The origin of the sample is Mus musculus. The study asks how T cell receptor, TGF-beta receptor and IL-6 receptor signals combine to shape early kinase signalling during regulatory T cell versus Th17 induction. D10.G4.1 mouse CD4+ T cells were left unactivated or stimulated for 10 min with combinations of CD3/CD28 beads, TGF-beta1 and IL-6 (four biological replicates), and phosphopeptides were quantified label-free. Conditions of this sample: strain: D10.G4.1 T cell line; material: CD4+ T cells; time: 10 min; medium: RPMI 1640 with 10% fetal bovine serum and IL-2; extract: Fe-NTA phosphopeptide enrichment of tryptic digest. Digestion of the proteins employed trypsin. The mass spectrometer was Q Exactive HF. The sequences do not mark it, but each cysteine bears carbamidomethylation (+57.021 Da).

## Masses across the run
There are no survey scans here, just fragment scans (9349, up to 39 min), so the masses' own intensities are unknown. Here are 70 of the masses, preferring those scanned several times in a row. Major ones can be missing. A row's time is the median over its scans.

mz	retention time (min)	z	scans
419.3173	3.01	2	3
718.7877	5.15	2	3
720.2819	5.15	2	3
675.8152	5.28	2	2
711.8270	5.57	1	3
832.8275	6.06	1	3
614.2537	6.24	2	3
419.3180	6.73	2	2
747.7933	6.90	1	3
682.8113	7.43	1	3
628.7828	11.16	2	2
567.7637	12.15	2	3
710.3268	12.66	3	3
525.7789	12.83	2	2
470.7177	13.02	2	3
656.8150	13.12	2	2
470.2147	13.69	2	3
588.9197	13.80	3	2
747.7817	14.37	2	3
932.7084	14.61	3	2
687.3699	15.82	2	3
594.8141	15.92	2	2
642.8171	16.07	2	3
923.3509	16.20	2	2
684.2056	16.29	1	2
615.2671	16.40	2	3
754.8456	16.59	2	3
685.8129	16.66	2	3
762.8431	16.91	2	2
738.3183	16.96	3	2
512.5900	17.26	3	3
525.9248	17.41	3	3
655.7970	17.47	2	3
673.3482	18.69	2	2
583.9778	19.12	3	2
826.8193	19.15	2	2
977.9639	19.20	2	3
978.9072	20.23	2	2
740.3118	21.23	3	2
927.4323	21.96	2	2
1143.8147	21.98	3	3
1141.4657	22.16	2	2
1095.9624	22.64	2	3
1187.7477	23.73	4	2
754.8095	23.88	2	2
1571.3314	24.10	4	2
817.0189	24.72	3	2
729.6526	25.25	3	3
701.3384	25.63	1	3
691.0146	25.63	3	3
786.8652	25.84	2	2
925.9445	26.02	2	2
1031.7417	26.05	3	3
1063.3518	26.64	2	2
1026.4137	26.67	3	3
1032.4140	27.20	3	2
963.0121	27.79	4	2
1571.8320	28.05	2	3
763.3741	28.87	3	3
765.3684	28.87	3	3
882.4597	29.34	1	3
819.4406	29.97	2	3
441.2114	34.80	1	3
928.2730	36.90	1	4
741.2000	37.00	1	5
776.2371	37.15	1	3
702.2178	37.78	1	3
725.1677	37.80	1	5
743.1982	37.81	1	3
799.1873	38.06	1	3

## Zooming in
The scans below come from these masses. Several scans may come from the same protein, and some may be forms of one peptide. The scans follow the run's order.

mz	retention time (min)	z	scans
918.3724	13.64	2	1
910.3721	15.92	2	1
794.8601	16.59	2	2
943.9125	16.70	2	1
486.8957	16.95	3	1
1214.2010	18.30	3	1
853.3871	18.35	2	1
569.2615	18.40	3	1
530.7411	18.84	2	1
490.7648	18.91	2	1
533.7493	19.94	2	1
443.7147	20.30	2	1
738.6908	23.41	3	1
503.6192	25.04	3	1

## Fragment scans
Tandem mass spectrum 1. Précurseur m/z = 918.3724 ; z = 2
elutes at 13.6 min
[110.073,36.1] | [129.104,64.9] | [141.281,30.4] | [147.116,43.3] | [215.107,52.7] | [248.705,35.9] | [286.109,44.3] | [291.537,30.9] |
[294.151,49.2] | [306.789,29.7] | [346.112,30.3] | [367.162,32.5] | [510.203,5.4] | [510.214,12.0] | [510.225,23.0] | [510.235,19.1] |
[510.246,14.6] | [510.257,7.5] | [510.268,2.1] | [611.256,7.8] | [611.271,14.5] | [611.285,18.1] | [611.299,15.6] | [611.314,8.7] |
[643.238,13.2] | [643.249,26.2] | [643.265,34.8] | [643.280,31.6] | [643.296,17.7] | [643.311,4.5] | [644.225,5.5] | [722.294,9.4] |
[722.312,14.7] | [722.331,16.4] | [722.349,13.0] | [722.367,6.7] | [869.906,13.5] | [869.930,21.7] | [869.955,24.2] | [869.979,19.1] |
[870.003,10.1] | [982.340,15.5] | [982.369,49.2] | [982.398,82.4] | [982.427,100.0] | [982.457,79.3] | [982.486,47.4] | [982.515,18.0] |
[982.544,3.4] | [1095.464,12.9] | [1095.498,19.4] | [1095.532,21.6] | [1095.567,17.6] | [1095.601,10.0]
Candidate: VDST(+79.97)EEINEQTSEM(+15.99)K
Confidence: about even
Competing matches: VDS(+79.97)TEEINEQTSEM(+15.99)K [less likely]
These differ only in where the modification sits.
From: Rho GTPase-activating protein 30 (Arhgap30, Q640N3)
Fragment assignments (top candidate):
147.116  y1
294.151  y2
510.225  y4
611.271  y5
982.427  y8
1095.498  y9
215.107  b2
129.104  y1-18
722.294  y6-17
643.249  b6-98

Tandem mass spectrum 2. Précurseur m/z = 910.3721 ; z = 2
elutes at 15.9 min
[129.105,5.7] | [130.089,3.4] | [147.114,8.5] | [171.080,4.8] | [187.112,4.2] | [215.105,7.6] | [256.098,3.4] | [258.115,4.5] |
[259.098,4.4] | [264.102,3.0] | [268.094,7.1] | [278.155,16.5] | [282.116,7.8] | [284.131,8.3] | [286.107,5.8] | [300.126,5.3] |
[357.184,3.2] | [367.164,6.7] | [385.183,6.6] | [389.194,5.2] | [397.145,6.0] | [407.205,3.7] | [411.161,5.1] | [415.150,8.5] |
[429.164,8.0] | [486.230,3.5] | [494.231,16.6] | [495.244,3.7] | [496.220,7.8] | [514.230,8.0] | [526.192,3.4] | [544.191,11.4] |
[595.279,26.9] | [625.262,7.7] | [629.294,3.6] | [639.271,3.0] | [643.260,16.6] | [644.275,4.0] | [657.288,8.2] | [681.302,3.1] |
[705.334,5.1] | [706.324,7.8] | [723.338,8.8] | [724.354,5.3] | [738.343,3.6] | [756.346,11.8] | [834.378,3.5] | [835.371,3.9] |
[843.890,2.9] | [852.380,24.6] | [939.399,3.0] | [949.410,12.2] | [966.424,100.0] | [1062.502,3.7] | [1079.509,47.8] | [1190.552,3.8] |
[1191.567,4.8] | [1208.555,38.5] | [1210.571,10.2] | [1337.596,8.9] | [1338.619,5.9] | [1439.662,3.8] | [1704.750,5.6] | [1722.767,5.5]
Candidate: VDS(+79.97)TEEINEQTSEMK
Confidence: highly likely
Competing matches: none in contention
From: Rho GTPase-activating protein 30 (Arhgap30, Q640N3)
Fragment assignments:
147.114  y1
278.155  y2
494.231  y4
595.279  y5
723.338  y6
852.380  y7
966.424  y8
1079.509  y9
1208.555  y10
1337.596  y11
215.105  b2
130.089  y1-17
705.334  y6-18
834.378  y7-18
1190.552  y10-18
643.260  b6-98
756.346  b7-98

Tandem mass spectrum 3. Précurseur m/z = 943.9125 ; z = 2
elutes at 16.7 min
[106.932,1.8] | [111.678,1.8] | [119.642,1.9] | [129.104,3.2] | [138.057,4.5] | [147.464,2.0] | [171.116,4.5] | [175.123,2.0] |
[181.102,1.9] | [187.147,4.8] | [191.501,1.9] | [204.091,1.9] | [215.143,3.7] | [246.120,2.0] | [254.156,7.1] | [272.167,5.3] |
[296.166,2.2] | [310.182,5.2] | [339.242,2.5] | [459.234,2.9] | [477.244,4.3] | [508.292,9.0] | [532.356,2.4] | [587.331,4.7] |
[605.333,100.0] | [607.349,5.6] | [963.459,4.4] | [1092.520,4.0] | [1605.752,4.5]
Candidate: VATLNS(+79.97)EEENDPPTYK
Confidence: more likely than not
Competing matches: VAT(+79.97)LNSEEENDPPTYK [less likely]
These differ only in where the modification sits.
From: Vigilin (Hdlbp, Q8VDJ3)
Fragment assignments (top candidate):
310.182  y2
605.333  y5
963.459  y8
171.116  b2
129.104  y1-18

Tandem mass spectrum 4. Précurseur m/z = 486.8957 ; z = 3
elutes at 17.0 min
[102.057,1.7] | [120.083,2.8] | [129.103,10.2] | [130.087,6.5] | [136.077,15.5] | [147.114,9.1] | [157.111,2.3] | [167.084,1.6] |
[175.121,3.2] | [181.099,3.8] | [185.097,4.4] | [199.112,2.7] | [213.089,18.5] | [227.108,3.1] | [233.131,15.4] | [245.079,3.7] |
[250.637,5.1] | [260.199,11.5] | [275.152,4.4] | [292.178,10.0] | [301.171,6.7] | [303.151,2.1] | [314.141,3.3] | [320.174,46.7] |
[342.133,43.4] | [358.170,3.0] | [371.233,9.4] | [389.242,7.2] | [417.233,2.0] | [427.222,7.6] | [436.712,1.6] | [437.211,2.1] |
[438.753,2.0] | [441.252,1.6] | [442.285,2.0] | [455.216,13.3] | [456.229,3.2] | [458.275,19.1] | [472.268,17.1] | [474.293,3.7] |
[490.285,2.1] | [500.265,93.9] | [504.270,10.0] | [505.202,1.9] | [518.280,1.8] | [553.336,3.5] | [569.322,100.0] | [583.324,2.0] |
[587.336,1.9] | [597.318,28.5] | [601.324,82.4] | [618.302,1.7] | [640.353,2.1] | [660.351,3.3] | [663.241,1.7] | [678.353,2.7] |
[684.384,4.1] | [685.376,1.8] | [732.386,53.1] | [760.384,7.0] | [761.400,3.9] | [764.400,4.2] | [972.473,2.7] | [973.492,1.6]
Candidate: RYPT(+79.97)PYPDELK
Confidence: almost certain
Competing matches: none in contention
From: Erbin (Erbin, Q80TH2)
Fragment assignments:
147.114  y1
260.199  y2
389.242  y3
504.270  y4
601.324  y5
320.174  b2
129.103  y1-18
130.087  y1-17
371.233  y3-18
500.265  b4-98
250.637  b4-98^2
597.318  b5-98
760.384  b6-98
972.473  b8-98
292.178  a2
213.089  internal-PD
245.079  internal-DE
342.133  internal-PDE
455.216  internal-PDEL
102.057  imm(E)
136.077  imm(Y)

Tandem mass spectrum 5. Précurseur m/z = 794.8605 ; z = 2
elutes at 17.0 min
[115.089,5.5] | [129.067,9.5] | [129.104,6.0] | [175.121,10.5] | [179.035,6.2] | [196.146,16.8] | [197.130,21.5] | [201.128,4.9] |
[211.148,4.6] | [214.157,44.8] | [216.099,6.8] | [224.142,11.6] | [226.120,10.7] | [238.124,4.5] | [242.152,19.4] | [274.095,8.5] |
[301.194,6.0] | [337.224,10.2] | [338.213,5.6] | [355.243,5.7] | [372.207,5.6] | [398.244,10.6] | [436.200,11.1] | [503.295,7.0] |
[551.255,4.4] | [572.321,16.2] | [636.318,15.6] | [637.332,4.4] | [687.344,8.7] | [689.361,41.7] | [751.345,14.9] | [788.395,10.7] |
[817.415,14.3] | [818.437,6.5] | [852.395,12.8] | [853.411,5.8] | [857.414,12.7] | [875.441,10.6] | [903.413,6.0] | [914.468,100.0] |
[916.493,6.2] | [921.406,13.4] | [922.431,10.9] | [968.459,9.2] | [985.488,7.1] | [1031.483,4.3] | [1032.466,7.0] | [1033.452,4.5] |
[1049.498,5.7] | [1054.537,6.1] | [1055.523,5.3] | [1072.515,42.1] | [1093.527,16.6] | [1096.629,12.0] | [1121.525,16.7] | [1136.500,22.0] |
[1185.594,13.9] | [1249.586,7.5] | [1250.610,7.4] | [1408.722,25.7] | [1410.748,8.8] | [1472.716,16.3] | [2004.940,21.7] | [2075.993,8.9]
Candidate: QILSQS(+79.97)TDSLNM(+15.99)R
Confidence: highly likely
Competing matches: QILS(+79.97)QSTDSLNM(+15.99)R [less likely]
These differ only in where the modification sits.
From: Rho guanine nucleotide exchange factor 2 (Arhgef2, Q60875)
Fragment assignments (top candidate):
175.121  y1
436.200  y3
636.318  y5
751.345  y6
852.395  y7
242.152  b2
572.321  y5-64
687.344  y6-64
788.395  y7-64
1249.586  y11-98
224.142  b2-18
337.224  b3-18
338.213  b3-17
1136.500  b10-17
214.157  a2

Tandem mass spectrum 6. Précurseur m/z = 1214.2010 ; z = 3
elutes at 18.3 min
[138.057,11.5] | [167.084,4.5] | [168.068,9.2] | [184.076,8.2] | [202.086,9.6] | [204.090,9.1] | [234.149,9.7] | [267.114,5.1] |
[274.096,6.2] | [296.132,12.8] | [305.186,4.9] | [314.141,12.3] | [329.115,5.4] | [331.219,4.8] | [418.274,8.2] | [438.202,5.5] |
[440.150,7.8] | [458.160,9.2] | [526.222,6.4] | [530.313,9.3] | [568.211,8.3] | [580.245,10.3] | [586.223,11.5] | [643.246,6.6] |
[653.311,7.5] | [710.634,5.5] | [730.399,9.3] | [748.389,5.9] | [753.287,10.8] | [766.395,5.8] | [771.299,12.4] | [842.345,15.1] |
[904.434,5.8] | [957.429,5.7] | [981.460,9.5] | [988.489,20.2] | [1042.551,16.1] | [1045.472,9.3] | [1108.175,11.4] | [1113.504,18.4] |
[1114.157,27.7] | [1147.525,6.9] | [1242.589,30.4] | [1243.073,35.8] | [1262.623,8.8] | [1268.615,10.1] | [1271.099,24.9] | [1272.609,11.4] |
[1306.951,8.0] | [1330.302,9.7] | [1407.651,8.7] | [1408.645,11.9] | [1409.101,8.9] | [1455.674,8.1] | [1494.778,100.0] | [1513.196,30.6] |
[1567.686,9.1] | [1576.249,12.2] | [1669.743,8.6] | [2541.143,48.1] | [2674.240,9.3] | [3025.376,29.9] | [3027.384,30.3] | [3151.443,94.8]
Candidate: NSTPSEPDSGQGPPAEEEEGEEEAAKEEAEAQGVR
Confidence: about even
Competing matches: none in contention
From: Hepatoma-derived growth factor (Hdgf, P51859), if the peptide is right
Fragment assignments:
331.219  y3
530.313  y5
730.399  y7
988.489  y9
1045.472  y19^2
1242.589  y23^2
2541.143  y24
1271.099  y24^2
3025.376  y29
1513.196  y29^2
1669.743  y32^2
1113.504  y32^3
202.086  b2
1455.674  y28-18^2
184.076  b2-18

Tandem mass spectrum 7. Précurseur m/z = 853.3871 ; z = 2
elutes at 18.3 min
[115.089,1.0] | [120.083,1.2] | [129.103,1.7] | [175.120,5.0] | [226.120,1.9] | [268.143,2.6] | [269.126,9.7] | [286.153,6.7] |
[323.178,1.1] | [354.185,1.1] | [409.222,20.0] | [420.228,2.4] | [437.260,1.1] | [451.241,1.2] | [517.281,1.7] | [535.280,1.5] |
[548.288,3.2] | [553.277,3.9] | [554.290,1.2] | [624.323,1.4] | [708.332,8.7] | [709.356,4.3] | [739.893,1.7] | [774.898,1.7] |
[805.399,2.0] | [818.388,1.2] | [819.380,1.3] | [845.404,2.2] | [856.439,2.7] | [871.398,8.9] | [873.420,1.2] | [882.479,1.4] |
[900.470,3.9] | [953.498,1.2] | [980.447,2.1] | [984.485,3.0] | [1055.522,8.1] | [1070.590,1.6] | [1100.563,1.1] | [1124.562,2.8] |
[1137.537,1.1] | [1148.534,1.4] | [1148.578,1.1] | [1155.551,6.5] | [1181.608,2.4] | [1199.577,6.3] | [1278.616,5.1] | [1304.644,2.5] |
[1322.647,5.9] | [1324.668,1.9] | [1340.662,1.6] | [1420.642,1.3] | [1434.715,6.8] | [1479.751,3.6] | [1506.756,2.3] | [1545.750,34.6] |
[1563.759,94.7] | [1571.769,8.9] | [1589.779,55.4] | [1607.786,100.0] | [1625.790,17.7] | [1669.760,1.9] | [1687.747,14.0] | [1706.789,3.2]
Candidate: ERPTS(+79.97)AIYPSDSFR
Confidence: highly likely
Competing matches: ERPT(+79.97)SAIYPSDSFR [less likely]
These differ only in where the modification sits.
From: Rho guanine nucleotide exchange factor 2 (Arhgef2, Q60875)
Fragment assignments (top candidate):
175.120  y1
409.222  y3
708.332  y6
871.398  y7
984.485  y8
1055.522  y9
286.153  b2
1322.647  y12-98
268.143  b2-18
269.126  b2-17
553.277  b5-98
900.470  b8-98
1199.577  b11-98
120.083  imm(F)

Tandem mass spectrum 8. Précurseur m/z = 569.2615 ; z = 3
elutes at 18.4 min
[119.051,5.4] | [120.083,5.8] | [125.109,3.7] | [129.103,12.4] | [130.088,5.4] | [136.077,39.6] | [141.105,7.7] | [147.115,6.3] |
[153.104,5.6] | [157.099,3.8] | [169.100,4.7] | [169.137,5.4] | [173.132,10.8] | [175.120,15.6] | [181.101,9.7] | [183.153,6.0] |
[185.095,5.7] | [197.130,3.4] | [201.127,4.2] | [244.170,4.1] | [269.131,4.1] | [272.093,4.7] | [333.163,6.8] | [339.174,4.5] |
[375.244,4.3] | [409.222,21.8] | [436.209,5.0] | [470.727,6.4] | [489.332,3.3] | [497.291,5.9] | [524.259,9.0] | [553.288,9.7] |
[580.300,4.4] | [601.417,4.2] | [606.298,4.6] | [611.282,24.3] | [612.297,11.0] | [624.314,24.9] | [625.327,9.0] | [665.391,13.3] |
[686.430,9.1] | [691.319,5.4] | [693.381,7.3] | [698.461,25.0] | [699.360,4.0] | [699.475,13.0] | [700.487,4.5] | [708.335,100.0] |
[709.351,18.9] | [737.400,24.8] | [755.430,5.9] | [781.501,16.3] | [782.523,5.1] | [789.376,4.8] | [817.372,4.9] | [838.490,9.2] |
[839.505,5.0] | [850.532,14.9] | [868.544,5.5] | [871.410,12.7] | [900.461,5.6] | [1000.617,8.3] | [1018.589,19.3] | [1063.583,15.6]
Same neutral mass as scan 7, in a different charge state and at about the same time. The peaks in common include that scan's y1, y3 and y6.
Candidate: ERPTS(+79.97)AIYPSDSFR
Confidence: more likely than not
Competing matches: ERPT(+79.97)SAIYPSDSFR [less likely]
These differ only in where the modification sits.
From: Rho guanine nucleotide exchange factor 2 (Arhgef2, Q60875)
Fragment assignments (top candidate):
175.120  y1
409.222  y3
611.282  y5
708.335  y6
436.209  y7^2
624.314  b6-98
737.400  b7-98
817.372  b7-18
900.461  b8-98
157.099  internal-PS-28
185.095  internal-PS
120.083  imm(F)
136.077  imm(Y)

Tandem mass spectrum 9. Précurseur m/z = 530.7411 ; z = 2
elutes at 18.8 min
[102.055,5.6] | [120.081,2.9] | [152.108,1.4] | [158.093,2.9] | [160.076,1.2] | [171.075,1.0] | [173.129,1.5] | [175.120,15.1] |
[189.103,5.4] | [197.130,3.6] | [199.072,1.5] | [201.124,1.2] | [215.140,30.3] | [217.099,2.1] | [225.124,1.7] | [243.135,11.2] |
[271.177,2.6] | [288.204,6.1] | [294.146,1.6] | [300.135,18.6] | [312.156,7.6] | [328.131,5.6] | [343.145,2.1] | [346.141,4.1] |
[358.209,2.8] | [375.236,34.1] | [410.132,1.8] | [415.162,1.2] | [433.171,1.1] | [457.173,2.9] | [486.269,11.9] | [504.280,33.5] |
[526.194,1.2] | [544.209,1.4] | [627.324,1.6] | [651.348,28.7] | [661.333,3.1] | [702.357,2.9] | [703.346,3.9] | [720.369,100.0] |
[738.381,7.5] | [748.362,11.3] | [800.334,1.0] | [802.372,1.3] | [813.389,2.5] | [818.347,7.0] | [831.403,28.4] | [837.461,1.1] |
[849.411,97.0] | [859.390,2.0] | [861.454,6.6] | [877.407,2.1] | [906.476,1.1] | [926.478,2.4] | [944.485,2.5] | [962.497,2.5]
Candidate: LES(+79.97)FESLR
Confidence: almost certain
Competing matches: none in contention
From: Rho guanine nucleotide exchange factor 2 (Arhgef2, Q60875)
Fragment assignments:
175.120  y1
288.204  y2
375.236  y3
504.280  y4
651.348  y5
818.347  y6
243.135  b2
410.132  b3
158.093  y1-17
271.177  y2-17
358.209  y3-17
486.269  y4-18
720.369  y6-98
800.334  y6-18
849.411  y7-98
225.124  b2-18
312.156  b3-98
215.140  a2
173.129  internal-SL-28
201.124  internal-SL
102.055  imm(E)
120.081  imm(F)

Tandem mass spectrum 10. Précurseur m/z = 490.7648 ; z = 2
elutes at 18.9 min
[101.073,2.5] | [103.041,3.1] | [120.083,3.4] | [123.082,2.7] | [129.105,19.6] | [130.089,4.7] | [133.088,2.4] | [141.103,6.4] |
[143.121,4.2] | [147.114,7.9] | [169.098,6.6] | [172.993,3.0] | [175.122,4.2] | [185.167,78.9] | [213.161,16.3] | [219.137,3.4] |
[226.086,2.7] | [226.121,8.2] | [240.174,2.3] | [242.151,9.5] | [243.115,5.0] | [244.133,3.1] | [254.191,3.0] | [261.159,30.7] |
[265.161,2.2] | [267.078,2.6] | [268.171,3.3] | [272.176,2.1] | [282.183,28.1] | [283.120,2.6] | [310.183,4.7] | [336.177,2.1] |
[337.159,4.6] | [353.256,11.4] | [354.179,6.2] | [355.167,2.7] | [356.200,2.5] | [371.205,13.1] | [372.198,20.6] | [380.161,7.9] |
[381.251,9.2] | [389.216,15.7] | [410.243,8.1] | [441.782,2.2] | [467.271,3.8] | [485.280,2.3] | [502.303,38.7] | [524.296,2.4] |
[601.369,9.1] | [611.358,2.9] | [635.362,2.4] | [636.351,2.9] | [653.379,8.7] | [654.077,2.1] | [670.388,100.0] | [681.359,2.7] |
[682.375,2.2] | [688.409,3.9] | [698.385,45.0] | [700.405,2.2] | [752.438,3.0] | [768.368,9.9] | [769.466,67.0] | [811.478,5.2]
Candidate: LVS(+79.97)VLQNK
Confidence: almost certain
Competing matches: none in contention
From: Alanine--tRNA ligase, cytoplasmic (Aars1, Q8BGQ7)
Fragment assignments:
147.114  y1
261.159  y2
389.216  y3
502.303  y4
601.369  y5
768.368  y6
213.161  b2
380.161  b3
129.105  y1-18
130.089  y1-17
244.133  y2-17
371.205  y3-18
485.280  y4-17
670.388  y6-98
769.466  y7-98
282.183  b3-98
381.251  b4-98
185.167  a2
441.782  parent-98^2
242.151  internal-LQ
267.078  internal-VS(+79.97)
101.073  imm(Q)

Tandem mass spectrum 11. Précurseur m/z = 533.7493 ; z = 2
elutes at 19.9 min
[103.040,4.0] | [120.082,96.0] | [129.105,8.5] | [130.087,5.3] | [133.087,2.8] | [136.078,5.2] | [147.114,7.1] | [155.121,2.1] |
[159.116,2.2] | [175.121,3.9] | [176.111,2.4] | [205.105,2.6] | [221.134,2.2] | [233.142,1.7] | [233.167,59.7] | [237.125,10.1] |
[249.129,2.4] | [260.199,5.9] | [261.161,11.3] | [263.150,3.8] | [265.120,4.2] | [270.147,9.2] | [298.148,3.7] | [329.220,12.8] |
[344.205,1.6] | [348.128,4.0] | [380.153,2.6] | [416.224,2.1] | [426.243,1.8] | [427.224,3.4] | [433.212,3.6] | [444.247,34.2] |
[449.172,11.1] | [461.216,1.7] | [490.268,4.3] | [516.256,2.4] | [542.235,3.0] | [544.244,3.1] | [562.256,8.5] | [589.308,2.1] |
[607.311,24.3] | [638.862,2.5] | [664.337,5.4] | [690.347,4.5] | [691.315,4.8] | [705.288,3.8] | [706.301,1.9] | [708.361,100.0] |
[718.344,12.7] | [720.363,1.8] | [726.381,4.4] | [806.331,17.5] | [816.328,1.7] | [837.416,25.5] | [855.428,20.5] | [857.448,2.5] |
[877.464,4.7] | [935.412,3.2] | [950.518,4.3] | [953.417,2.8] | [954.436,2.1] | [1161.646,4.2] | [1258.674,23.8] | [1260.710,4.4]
Candidate: LFTYDS(+79.97)IK
Confidence: almost certain
Competing matches: none in contention
From: Interferon-activable protein 202 (Ifi202, Q9R002)
Fragment assignments:
147.114  y1
260.199  y2
705.288  y5
806.331  y6
953.417  y7
261.161  b2
130.087  y1-17
329.220  y3-98
444.247  y4-98
607.311  y5-98
708.361  y6-98
855.428  y7-98
233.167  a2
237.125  internal-TY-28
265.120  internal-TY
120.082  imm(F)
136.078  imm(Y)

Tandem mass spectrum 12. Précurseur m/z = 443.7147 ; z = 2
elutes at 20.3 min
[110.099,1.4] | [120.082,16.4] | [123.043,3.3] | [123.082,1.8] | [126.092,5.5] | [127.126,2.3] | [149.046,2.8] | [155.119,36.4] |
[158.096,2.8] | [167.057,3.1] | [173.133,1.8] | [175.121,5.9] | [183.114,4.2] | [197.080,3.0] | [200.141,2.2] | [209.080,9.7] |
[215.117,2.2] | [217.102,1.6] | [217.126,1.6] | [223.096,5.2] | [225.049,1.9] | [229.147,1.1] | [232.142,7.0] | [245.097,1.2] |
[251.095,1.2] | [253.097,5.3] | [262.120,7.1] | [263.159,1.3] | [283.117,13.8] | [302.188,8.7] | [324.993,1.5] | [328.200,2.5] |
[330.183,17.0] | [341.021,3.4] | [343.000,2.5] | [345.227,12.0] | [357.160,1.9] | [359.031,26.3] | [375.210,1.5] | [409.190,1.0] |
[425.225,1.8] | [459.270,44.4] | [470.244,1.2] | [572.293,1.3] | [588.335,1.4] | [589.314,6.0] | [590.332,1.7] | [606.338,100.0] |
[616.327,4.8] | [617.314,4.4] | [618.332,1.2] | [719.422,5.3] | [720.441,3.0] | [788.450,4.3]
Candidate: S(+79.97)IFNLGR
Confidence: almost certain
Competing matches: none in contention
From: Rho GTPase-activating protein 30 (Arhgap30, Q640N3) (or a close relative)
Fragment assignments:
175.121  y1
232.142  y2
345.227  y3
459.270  y4
606.338  y5
719.422  y6
158.096  y1-17
215.117  y2-17
328.200  y3-17
589.314  y5-17
183.114  b2-98
330.183  b3-98
253.097  a2
262.120  internal-FN
120.082  imm(F)

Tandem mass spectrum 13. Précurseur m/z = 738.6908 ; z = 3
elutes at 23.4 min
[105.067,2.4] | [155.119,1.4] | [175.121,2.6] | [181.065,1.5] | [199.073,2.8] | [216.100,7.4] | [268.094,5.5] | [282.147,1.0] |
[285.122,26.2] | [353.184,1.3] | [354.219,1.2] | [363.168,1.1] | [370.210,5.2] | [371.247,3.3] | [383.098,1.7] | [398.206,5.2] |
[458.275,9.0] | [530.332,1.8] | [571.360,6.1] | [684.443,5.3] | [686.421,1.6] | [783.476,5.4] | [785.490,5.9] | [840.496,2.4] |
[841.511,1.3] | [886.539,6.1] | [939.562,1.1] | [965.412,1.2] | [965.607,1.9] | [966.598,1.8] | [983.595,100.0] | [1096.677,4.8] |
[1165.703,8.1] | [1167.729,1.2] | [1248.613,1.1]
Candidate: GVGDHLEEGALS(+79.97)EGPGVELLR
Confidence: highly likely
Competing matches: none in contention
From: Rho GTPase-activating protein 30 (Arhgap30, Q640N3)
Fragment assignments:
175.121  y1
530.332  y4
686.421  y6
783.476  y7
840.496  y8

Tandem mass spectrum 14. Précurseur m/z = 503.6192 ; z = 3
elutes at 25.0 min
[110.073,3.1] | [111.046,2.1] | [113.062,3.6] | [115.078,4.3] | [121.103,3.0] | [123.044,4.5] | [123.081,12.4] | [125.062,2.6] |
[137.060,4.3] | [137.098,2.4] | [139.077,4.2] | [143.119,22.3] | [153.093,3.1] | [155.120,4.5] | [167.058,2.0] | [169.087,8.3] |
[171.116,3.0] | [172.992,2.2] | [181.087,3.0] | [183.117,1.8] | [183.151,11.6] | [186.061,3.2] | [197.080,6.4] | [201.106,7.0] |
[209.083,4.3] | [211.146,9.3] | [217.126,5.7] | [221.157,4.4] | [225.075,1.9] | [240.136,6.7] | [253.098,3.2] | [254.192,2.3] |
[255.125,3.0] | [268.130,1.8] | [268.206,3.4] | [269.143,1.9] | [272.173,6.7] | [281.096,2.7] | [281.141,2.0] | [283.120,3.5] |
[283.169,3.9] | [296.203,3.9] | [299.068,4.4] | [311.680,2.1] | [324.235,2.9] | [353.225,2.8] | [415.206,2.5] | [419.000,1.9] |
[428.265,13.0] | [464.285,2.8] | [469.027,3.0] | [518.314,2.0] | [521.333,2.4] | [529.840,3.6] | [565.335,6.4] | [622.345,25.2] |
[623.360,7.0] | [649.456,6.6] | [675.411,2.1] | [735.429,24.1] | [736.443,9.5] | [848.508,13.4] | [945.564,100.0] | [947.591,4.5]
Candidate: AVS(+79.97)ILPLLGHGVPR
Confidence: almost certain
Competing matches: none in contention
From: WW domain-binding protein 11 (Wbp11, Q923D5)
Fragment assignments:
272.173  y2
428.265  y4
283.169  y5^2
622.345  y6
311.680  y6^2
735.429  y7
848.508  y8
945.564  y9
171.116  b2
240.136  b3-98
353.225  b4-98
143.119  a2
183.151  internal-LP-28
211.146  internal-LP
518.314  internal-PLLGH
110.073  imm(H)

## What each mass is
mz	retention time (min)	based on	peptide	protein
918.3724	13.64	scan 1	VDST(+79.97)EEINEQTSEM(+15.99)K (site uncertain)	Arhgap30
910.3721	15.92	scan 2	VDS(+79.97)TEEINEQTSEMK	Arhgap30
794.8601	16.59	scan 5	QILSQS(+79.97)TDSLNM(+15.99)R (site uncertain)	Arhgef2
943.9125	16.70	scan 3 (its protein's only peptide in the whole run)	VATLNS(+79.97)EEENDPPTYK (site uncertain)	Hdlbp (rests on one peptide)
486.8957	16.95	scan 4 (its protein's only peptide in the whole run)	RYPT(+79.97)PYPDELK	Erbin (rests on one peptide)
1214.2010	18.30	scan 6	NSTPSEPDSGQGPPAEEEEGEEEAAKEEAEAQGVR (uncertain)	Hdgf, if the peptide is right
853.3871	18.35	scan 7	ERPTS(+79.97)AIYPSDSFR (site uncertain)	Arhgef2
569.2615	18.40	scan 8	ERPTS(+79.97)AIYPSDSFR (site uncertain)	Arhgef2
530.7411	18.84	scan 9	LES(+79.97)FESLR	Arhgef2
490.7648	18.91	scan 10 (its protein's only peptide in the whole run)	LVS(+79.97)VLQNK	Aars1 (rests on one peptide)
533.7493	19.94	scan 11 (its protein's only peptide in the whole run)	LFTYDS(+79.97)IK	Ifi202 (rests on one peptide)
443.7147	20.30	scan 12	S(+79.97)IFNLGR	Arhgap30 (or a close relative)
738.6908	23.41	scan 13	GVGDHLEEGALS(+79.97)EGPGVELLR	Arhgap30
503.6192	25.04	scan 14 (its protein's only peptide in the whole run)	AVS(+79.97)ILPLLGHGVPR	Wbp11 (rests on one peptide)

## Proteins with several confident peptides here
- Scans 1, 2, 12 and 13: 3 peptides of Rho GTPase-activating protein 30 (Arhgap30, Q640N3). These scans cover residues 292-298 and 852-887 of its 1101 residues. 1 of the peptides could also come from a close relative.
- Scans 5, 7, 8 and 9: 3 peptides of Rho guanine nucleotide exchange factor 2 (Arhgef2, Q60875). These scans cover residues 118-131, 169-181 and 644-651 of its 985 residues.